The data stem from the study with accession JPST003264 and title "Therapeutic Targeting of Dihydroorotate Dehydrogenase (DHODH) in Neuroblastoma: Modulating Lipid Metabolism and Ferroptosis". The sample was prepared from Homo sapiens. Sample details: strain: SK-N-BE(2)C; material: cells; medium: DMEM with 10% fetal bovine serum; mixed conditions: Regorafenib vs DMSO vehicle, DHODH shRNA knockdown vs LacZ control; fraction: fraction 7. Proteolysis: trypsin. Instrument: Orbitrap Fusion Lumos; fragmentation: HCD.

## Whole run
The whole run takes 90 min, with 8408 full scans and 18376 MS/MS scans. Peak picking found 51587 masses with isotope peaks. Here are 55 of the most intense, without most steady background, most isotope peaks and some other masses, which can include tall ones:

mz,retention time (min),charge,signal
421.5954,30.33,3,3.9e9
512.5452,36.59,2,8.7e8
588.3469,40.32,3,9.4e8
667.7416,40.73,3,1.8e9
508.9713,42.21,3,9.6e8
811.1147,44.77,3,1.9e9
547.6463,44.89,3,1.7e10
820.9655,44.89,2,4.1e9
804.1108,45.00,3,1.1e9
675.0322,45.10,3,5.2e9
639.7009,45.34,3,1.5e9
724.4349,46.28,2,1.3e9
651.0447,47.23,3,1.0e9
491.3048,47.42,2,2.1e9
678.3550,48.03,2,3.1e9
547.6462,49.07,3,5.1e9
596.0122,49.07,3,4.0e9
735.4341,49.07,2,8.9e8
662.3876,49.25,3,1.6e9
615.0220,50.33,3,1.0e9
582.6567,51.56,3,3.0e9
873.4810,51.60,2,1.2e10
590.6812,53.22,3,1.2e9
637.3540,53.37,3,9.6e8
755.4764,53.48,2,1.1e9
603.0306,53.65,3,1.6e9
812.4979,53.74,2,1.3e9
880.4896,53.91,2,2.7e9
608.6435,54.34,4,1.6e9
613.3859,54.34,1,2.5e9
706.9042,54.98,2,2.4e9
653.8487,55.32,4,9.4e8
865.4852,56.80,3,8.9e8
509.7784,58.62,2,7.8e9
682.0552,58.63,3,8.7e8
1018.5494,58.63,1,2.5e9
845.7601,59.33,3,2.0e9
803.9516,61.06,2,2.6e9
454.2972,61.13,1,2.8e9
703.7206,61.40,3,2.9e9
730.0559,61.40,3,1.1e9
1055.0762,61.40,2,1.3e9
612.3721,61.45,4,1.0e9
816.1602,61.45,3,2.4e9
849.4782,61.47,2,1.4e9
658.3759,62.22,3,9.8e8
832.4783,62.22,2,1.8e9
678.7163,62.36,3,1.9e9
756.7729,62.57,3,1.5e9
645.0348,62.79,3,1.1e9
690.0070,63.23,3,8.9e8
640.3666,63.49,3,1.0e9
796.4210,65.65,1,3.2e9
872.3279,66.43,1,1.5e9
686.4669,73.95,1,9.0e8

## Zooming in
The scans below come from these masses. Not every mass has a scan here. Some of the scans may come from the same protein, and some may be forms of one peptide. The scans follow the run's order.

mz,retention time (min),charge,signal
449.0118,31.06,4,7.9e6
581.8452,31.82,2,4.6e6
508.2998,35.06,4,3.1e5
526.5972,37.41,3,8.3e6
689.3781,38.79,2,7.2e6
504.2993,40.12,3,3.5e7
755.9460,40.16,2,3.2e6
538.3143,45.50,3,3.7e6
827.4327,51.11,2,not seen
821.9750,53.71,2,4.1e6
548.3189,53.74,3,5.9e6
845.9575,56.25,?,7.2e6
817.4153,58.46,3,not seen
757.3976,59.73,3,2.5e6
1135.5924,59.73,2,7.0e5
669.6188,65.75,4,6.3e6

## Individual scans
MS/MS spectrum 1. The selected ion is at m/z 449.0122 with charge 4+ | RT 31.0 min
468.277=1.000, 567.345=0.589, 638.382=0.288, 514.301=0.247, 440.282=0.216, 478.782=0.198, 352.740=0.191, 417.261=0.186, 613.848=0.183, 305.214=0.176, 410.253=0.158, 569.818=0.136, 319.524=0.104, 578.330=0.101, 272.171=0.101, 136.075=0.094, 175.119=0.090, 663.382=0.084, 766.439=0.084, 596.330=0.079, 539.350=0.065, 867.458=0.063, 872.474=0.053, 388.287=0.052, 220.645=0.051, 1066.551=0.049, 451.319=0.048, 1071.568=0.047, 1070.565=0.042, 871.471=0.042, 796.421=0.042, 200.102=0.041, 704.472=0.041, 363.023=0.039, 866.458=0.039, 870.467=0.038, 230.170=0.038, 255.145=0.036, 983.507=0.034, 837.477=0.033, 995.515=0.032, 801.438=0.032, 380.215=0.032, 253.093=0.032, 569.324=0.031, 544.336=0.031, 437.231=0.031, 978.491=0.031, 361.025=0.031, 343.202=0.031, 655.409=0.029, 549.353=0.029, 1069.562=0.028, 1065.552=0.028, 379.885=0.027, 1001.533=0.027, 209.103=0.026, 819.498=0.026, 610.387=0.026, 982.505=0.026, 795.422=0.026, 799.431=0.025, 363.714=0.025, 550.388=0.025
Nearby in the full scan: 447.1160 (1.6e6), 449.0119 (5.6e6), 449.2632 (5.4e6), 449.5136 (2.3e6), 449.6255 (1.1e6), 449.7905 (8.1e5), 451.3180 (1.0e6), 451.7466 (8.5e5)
Possible identities:
  [TMTpro]-YVAQAHDK[TMTpro]PR: firm, 99%
From: Heat shock protein 75 kDa, mitochondrial (TRAP1, Q12931)
Ion assignments: 136.075 Imm-Y | 175.119 y1+ | 200.102 internal AQ | 209.103 internal AH | 253.093 internal HD | 255.145 y2-NH3+ | 272.171 y2+ | 305.214 tag ion | 319.524 y5+++ | 343.202 y6+++ | 352.740 y3++ | 410.253 y4++ | 440.282 a1+ | 468.277 b1+ | 478.782 y5++ | 514.301 y6++ | 539.350 a2+ | 567.345 b2+ | 569.324 y7-H2O++ | 569.818 y7-NH3++ | 578.330 y7++ | 610.387 a3+ | 613.848 y8++ | 638.382 b3+ | 663.382 y9++ | 704.472 y3+ | 766.439 b4+ | 819.498 y4+ | 837.477 b5+

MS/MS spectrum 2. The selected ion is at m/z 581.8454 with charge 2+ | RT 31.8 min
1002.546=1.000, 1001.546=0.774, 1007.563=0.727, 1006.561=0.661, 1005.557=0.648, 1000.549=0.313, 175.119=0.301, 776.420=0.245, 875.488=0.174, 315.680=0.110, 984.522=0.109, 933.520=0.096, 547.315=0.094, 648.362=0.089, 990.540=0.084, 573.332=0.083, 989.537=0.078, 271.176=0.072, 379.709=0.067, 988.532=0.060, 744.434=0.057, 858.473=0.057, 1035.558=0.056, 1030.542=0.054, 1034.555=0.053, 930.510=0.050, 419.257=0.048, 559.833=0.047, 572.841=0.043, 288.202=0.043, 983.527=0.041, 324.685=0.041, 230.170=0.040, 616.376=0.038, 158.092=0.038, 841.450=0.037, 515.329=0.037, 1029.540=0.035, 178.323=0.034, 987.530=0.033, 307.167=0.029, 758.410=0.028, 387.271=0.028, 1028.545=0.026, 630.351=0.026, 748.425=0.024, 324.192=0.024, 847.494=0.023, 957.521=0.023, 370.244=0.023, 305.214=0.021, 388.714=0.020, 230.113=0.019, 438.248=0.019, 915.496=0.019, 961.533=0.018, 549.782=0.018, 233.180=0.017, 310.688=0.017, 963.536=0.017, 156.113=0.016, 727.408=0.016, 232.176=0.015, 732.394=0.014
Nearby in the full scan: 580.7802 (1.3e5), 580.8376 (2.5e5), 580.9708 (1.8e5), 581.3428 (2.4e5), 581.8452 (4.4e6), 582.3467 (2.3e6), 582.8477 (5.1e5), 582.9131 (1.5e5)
Possible identities:
  [TMTpro]-NQTQVLR: firm, 99%
From: FAS-associated factor 2 (FAF2, Q96CS3)
Ion assignments: 158.092 y1-NH3+ | 175.119 y1+ | 271.176 y2-NH3+ | 288.202 y2+ | 305.214 tag ion | 370.244 y3-NH3+ | 387.271 y3+ | 419.257 b1+ | 515.329 y4+ | 547.315 b2+ | 572.841 prec-H2O++ | 573.332 prec-NH3++ | 616.376 y5+ | 630.351 b3-H2O+ | 648.362 b3+ | 727.408 y6-NH3+ | 744.434 y6+ | 748.425 a4+ | 758.410 b4-H2O+ | 776.420 b4+ | 847.494 a5+ | 875.488 b5+

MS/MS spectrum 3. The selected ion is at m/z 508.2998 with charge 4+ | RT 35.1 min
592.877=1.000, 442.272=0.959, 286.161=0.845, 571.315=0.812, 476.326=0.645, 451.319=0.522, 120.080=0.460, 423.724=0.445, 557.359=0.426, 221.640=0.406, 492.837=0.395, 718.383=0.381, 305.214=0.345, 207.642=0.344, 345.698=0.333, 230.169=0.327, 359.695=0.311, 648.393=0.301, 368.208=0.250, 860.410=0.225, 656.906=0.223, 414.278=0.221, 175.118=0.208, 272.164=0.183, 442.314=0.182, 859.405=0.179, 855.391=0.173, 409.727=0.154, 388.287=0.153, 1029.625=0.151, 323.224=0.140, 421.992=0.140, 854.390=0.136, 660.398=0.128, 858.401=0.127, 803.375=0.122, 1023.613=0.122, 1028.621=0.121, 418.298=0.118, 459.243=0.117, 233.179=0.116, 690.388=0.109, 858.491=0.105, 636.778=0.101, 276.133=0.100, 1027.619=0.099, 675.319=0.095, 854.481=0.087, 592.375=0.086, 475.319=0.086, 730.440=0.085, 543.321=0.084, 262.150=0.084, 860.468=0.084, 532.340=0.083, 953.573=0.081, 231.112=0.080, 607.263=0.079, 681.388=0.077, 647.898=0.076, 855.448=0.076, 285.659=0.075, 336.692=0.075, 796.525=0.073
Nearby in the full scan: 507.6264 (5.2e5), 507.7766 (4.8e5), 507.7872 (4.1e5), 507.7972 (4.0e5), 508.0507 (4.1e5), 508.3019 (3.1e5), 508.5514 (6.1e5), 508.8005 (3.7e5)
Possible identities:
  [TMTpro]-HEFQAETK[TMTpro]K[TMTpro]: firm, 99%
From: Heat shock protein 75 kDa, mitochondrial (TRAP1, Q12931)
Ion assignments: 120.080 Imm-F | 221.640 b1++ | 276.133 internal FQ | 286.161 b2++ | 305.214 tag ion | 359.695 b3++ | 414.278 a1+ | 423.724 b4++ | 442.272 b1+ | 442.314 y2++ | 451.319 y1+ | 459.243 b5++ | 492.837 y3++ | 543.321 a2+ | 557.359 y4++ | 571.315 b2+ | 592.877 y5++ | 647.898 y6-H2O++ | 648.393 y6-NH3++ | 656.906 y6++ | 690.388 a3+ | 718.383 b3+ | 730.440 y7++

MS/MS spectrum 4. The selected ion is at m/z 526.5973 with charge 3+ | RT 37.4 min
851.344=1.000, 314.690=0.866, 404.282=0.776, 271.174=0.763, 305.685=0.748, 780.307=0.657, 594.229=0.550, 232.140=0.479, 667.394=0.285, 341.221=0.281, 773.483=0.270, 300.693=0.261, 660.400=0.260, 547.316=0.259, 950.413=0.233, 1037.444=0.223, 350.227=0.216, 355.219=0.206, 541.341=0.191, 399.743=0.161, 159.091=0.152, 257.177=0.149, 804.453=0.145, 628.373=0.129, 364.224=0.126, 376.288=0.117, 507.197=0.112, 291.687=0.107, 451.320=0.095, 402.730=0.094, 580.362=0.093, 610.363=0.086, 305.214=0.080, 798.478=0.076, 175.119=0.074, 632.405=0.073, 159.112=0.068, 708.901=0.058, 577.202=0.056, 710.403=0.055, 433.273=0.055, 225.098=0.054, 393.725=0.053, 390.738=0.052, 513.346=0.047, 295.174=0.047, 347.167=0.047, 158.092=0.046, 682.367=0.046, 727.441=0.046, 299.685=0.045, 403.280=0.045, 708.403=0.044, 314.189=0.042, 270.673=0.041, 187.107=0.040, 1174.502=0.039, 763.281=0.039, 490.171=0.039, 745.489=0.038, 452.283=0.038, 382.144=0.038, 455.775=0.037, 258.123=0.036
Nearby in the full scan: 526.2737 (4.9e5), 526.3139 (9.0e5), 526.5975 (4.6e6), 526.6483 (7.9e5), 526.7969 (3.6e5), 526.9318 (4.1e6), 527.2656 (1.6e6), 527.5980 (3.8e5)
Possible identities:
  [TMTpro]-VHSVAWSC[Carbamidomethyl]DGR: firm, 99%
From: THO complex subunit 3 (THOC3, Q96J01)
Ion assignments: 158.092 y1-NH3+ | 159.091 Imm-W | 159.112 internal SV-CO | 175.119 y1+ | 187.107 internal SV | 225.098 internal HS | 232.140 y2+ | 258.123 internal AW | 271.174 b2++ | 305.214 tag ion | 305.685 b3-H2O++ | 314.690 b3++ | 347.167 y3+ | 355.219 b4-H2O++ | 364.224 b4++ | 376.288 a1+ | 382.144 y6-NH3++ | 390.738 b5-H2O++ | 399.743 b5++ | 404.282 b1+ | 490.171 y4-NH3+ | 507.197 y4+ | 513.346 a2+ | 541.341 b2+ | 577.202 y5-NH3+ | 594.229 y5+ | 610.363 b3-H2O+ | 628.373 b3+ | 727.441 b4+ | 763.281 y6-NH3+ | 780.307 y6+ | 798.478 b5+ | 851.344 y7+ | 950.413 y8+ | 1037.444 y9+ | 1174.502 y10+

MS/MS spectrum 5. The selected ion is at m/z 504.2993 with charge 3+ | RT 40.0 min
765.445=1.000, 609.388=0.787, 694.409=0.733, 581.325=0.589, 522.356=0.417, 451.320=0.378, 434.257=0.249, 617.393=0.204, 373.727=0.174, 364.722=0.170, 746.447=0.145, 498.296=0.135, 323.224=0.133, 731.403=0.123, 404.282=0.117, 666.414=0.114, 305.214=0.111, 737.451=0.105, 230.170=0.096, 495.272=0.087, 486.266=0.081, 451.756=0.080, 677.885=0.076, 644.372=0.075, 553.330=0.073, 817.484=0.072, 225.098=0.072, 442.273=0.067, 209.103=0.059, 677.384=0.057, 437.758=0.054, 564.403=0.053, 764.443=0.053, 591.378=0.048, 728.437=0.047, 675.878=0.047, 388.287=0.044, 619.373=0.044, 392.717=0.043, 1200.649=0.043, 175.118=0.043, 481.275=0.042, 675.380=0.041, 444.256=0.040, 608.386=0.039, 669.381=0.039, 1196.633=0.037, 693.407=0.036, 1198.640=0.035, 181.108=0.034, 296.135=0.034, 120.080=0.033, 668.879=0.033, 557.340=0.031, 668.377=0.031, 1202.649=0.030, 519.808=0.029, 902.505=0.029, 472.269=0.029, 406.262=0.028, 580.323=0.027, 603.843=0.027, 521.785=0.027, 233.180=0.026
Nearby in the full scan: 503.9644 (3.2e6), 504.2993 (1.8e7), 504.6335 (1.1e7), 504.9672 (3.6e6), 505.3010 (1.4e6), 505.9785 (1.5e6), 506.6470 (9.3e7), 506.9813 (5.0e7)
Possible identities:
  [TMTpro]-EFLAHSAK[TMTpro]: firm, 99%
From: THO complex subunit 3 (THOC3, Q96J01)
Ion assignments: 120.080 Imm-F | 181.108 internal AH-CO | 209.103 internal AH | 225.098 internal HS | 296.135 internal AHS | 305.214 tag ion | 364.722 y4-H2O++ | 373.727 y4++ | 406.262 a1+ | 434.257 b1+ | 451.320 y1+ | 451.756 b5++ | 486.266 b6-H2O++ | 495.272 b6++ | 498.296 prec-H2O+++ | 521.785 b7-H2O++ | 522.356 y2+ | 553.330 a2+ | 581.325 b2+ | 591.378 y3-H2O+ | 609.388 y3+ | 666.414 a3+ | 694.409 b3+ | 728.437 y4-H2O+ | 737.451 a4+ | 746.447 y4+ | 765.445 b4+ | 817.484 y5+ | 902.505 b5+

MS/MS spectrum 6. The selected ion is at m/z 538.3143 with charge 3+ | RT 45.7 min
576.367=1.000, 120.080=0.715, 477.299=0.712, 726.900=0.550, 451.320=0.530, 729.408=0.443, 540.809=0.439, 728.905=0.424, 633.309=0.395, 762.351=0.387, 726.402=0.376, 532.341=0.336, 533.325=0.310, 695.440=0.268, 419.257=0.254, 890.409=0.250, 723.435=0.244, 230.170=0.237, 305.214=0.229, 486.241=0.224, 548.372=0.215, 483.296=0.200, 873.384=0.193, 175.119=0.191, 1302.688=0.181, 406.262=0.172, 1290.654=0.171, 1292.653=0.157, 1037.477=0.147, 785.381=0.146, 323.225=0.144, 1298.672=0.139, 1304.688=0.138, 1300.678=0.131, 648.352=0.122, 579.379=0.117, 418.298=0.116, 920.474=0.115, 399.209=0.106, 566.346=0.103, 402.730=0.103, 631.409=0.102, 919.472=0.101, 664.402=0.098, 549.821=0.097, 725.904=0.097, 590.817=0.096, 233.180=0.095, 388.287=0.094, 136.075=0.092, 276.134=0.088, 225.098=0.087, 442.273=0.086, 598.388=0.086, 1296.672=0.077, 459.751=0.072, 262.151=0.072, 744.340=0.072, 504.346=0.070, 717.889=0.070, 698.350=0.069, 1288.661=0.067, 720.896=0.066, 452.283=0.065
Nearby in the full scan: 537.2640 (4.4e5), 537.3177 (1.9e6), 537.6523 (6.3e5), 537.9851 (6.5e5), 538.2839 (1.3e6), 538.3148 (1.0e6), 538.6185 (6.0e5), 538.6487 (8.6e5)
Possible identities:
  [TMTpro]-LDDRNPFK[TMTpro]: firm, 99%
From: WASH complex subunit 4 (WASHC4, Q2M389)
Ion assignments: 120.080 Imm-F | 305.214 tag ion | 402.730 b4++ | 418.298 b1+ | 451.320 y1+ | 459.751 b5++ | 483.296 y5++ | 533.325 b2+ | 540.809 y6++ | 598.388 y2+ | 648.352 b3+ | 695.440 y3+

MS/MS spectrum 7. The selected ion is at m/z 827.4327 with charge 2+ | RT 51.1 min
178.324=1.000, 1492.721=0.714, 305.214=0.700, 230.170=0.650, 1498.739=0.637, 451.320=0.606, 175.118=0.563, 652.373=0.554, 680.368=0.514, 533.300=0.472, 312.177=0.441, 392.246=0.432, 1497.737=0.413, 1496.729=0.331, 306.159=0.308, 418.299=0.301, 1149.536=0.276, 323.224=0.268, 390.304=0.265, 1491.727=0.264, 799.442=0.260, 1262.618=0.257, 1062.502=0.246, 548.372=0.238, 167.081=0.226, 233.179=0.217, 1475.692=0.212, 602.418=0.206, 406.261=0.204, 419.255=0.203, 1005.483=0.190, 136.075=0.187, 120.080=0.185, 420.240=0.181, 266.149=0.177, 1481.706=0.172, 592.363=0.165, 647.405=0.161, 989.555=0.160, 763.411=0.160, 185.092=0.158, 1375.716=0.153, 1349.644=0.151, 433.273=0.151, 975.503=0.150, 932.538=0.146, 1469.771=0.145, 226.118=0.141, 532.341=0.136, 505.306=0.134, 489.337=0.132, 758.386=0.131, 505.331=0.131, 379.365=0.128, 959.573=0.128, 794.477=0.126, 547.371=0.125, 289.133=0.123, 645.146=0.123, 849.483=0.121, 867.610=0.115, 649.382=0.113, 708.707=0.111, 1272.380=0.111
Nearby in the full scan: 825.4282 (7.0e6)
Possible identities:
  [TMTpro]-SISGPSVGVMEMR: firm, 99%
From: Nucleoporin NUP35 (NUP35, Q8NFH5)
Ion assignments: 175.118 y1+ | 289.133 y2-NH3+ | 305.214 tag ion | 306.159 y2+ | 392.246 b1+ | 505.331 b2+ | 592.363 b3+ | 649.382 b4+ | 932.538 b7+ | 989.555 b8+ | 1005.483 y9+ | 1062.502 y10+ | 1149.536 y11+ | 1262.618 y12+

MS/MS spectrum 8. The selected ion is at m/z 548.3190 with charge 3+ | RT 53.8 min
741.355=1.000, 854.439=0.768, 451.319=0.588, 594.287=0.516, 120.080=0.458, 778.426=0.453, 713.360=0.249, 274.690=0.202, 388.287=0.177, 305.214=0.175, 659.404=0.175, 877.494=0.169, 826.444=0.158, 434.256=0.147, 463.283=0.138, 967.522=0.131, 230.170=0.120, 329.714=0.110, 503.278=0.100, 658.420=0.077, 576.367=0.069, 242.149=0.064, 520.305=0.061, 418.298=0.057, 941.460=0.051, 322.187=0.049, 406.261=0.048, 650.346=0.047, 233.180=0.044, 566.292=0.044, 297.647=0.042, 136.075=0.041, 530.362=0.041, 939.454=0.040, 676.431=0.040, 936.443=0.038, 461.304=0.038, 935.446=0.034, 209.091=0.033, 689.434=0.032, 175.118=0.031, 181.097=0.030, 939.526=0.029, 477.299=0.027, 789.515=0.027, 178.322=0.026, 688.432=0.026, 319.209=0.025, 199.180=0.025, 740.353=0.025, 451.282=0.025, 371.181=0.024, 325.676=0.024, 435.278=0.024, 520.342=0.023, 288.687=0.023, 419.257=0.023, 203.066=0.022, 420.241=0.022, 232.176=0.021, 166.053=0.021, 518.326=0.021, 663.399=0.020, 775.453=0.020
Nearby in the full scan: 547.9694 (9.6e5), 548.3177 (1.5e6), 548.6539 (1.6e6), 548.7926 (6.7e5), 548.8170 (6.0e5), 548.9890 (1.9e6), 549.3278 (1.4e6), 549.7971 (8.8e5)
Possible identities:
  [TMTpro]-EC[Carbamidomethyl]FLIQPK[TMTpro]: firm, 99%
From: Protein CMSS1 (CMSS1, Q9BQ75)
Ion assignments: 120.080 Imm-F | 242.149 internal IQ | 274.690 y2++ | 305.214 tag ion | 406.261 a1+ | 434.256 b1+ | 451.319 y1+ | 530.362 y2-H2O+ | 566.292 a2+ | 594.287 b2+ | 658.420 y3-H2O+ | 659.404 y3-NH3+ | 676.431 y3+ | 713.360 a3+ | 741.355 b3+ | 789.515 y4+ | 826.444 a4+ | 854.439 b4+ | 939.526 a5+ | 967.522 b5+

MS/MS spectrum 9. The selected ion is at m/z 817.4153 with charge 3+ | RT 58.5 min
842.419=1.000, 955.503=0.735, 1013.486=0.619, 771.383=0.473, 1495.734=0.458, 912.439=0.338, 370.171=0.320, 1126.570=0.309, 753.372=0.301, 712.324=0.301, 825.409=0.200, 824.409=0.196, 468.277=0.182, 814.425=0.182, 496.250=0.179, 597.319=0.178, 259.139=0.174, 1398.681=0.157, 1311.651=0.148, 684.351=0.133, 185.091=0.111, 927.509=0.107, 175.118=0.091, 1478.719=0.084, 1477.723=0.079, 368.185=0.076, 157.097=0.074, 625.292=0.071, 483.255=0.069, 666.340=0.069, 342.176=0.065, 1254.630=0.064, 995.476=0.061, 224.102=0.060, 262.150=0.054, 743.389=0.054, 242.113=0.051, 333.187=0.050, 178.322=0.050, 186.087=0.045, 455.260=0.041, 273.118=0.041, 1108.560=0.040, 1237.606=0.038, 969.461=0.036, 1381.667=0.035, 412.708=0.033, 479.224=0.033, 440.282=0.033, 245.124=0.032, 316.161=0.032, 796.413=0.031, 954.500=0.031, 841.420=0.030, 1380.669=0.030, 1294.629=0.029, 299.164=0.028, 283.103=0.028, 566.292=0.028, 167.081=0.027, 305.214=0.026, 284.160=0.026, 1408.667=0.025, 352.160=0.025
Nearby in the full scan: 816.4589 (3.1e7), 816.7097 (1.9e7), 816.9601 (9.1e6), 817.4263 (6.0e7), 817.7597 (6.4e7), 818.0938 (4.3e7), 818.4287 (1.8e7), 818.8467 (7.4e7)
Possible identities:
  [TMTpro]-YESSALPSGQLTSLSEYASR: firm, 99%
From: Heat shock protein 75 kDa, mitochondrial (TRAP1, Q12931)
Ion assignments: 157.097 internal PS-CO | 167.081 internal PS-H2O | 175.118 y1+ | 185.091 internal PS | 186.087 internal GQ | 224.102 internal PSG-H2O | 242.113 internal PSG | 245.124 y2-NH3+ | 262.150 y2+ | 273.118 internal SGQ | 305.214 tag ion | 316.161 y3-NH3+ | 333.187 y3+ | 370.171 internal PSGQ | 440.282 a1+ | 468.277 b1+ | 479.224 y4-NH3+ | 483.255 internal PSGQL | 496.250 y4+ | 597.319 b2+ | 625.292 y5+ | 666.340 b3-H2O+ | 684.351 b3+ | 712.324 y6+ | 743.389 a4+ | 753.372 b4-H2O+ | 771.383 b4+ | 814.425 a5+ | 824.409 b5-H2O+ | 825.409 y7+ | 842.419 b5+ | 912.439 y8+ | 927.509 a6+ | 955.503 b6+ | 995.476 y9-H2O+ | 1013.486 y9+ | 1108.560 y10-H2O+ | 1126.570 y10+ | 1237.606 y11-NH3+ | 1254.630 y11+ | 1294.629 y12-NH3+ | 1311.651 y12+ | 1380.669 y13-H2O+ | 1381.667 y13-NH3+ | 1398.681 y13+ | 1477.723 y14-H2O+ | 1478.719 y14-NH3+ | 1495.734 y14+

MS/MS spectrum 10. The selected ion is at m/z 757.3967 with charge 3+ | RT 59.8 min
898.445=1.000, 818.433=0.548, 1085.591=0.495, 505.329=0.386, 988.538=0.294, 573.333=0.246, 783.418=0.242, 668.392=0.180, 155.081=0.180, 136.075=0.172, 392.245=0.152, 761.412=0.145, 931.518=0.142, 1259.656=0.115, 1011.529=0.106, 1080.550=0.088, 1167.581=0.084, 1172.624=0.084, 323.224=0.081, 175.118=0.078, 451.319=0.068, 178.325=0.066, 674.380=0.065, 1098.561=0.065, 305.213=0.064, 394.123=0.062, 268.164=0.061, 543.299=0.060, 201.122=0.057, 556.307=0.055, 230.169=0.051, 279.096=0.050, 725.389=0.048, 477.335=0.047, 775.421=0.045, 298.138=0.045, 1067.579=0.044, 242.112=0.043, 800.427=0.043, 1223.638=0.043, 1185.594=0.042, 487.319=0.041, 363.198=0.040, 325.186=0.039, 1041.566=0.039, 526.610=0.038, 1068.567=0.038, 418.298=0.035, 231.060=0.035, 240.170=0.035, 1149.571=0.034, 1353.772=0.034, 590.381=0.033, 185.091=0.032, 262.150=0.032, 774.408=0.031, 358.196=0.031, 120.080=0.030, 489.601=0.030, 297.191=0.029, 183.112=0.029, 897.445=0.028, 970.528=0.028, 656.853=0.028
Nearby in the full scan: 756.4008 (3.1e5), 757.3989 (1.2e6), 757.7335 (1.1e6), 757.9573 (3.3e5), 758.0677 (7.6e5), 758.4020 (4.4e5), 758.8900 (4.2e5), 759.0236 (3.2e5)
Possible identities:
  [TMTpro]-SIYDDISSPGLGSTPLTSR: firm, 99%
From: Nucleoporin NUP35 (NUP35, Q8NFH5)
Ion assignments: 136.075 Imm-Y | 155.081 internal PG | 175.118 y1+ | 183.112 internal IS-H2O | 185.091 internal SP | 201.122 internal IS | 231.060 internal DD | 242.112 internal SPG | 262.150 y2+ | 268.164 internal PGL | 279.096 internal YD | 305.213 tag ion | 325.186 internal PGLG | 363.198 y3+ | 392.245 b1+ | 394.123 internal YDD | 477.335 a2+ | 487.319 b2-H2O+ | 505.329 b2+ | 543.299 y11++ | 556.307 y5-NH3+ | 573.333 y5+ | 668.392 b3+ | 674.380 y6+ | 761.412 y7+ | 783.418 b4+ | 800.427 y8-H2O+ | 818.433 y8+ | 898.445 b5+ | 931.518 y9+ | 970.528 y10-H2O+ | 988.538 y10+ | 1011.529 b6+ | 1067.579 y11-H2O+ | 1068.567 y11-NH3+ | 1080.550 b7-H2O+ | 1085.591 y11+ | 1098.561 b7+ | 1167.581 b8-H2O+ | 1172.624 y12+ | 1185.594 b8+ | 1259.656 y13+

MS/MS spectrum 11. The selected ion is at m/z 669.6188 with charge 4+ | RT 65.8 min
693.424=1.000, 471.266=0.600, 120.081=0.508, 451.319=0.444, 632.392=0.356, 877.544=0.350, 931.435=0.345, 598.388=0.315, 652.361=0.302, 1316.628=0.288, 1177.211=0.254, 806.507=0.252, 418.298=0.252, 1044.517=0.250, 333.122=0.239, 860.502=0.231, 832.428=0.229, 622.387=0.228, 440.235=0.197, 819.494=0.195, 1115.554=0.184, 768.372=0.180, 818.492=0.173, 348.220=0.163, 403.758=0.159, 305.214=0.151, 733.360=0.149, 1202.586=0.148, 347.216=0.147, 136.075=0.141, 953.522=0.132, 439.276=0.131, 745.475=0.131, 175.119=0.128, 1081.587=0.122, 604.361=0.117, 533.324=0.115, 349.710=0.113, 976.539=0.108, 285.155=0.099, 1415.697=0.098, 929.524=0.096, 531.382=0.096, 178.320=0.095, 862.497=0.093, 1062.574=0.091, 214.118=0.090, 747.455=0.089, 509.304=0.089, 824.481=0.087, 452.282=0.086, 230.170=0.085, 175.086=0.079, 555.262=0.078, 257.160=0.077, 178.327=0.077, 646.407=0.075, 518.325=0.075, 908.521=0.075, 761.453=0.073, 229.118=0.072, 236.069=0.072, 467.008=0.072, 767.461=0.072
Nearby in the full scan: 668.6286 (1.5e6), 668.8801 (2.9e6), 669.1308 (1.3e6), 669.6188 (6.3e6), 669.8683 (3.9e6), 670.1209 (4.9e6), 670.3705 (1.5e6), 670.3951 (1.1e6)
Possible identities:
  [TMTpro]-FGLALAVAGGVVNSALYNVDAGHR: firm, 99%
From: Prohibitin 1 (PHB1, P35232)
Ion assignments: 120.081 Imm-F | 136.075 Imm-Y | 175.119 y1+ | 214.118 internal GGV | 285.155 internal VAGG | 305.214 tag ion | 440.235 y4+ | 452.282 b1+ | 509.304 b2+ | 555.262 y5+ | 622.387 b3+ | 693.424 b4+ | 768.372 y7+ | 806.507 b5+ | 877.544 b6+ | 931.435 y8+ | 1044.517 y9+ | 1115.554 y10+ | 1202.586 y11+ | 1316.628 y12+ | 1415.697 y13+

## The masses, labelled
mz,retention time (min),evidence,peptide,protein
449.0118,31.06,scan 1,[TMTpro]-YVAQAHDK[TMTpro]PR,TRAP1
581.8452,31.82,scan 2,[TMTpro]-NQTQVLR,FAF2
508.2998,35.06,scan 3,[TMTpro]-HEFQAETK[TMTpro]K[TMTpro],TRAP1
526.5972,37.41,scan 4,[TMTpro]-VHSVAWSC[Carbamidomethyl]DGR,THOC3
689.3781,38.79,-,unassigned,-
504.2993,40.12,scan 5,[TMTpro]-EFLAHSAK[TMTpro],THOC3
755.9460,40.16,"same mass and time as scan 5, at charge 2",[TMTpro]-EFLAHSAK[TMTpro],THOC3
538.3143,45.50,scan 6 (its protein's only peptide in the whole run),[TMTpro]-LDDRNPFK[TMTpro],WASHC4 (rests on one peptide)
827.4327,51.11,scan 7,[TMTpro]-SISGPSVGVMEMR,NUP35
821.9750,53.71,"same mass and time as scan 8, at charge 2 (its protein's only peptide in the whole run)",[TMTpro]-EC[Carbamidomethyl]FLIQPK[TMTpro],CMSS1 (rests on one peptide)
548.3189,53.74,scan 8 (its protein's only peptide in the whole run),[TMTpro]-EC[Carbamidomethyl]FLIQPK[TMTpro],CMSS1 (rests on one peptide)
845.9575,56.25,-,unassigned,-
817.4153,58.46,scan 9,[TMTpro]-YESSALPSGQLTSLSEYASR,TRAP1
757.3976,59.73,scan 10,[TMTpro]-SIYDDISSPGLGSTPLTSR,NUP35
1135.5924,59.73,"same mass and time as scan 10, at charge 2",[TMTpro]-SIYDDISSPGLGSTPLTSR,NUP35
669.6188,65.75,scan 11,[TMTpro]-FGLALAVAGGVVNSALYNVDAGHR,PHB1

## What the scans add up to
- Scans 1, 3 and 9: 3 peptides of Heat shock protein 75 kDa, mitochondrial (TRAP1, Q12931). These scans cover residues 88-96, 317-326 and 470-489 of its 704 residues.
- Scans 4 and 5: 2 peptides of THO complex subunit 3 (THOC3, Q96J01). These scans cover residues 50-68 of its 351 residues.
- Scans 7 and 10: 2 peptides of Nucleoporin NUP35 (NUP35, Q8NFH5). These scans cover residues 53-65 and 93-111 of its 326 residues.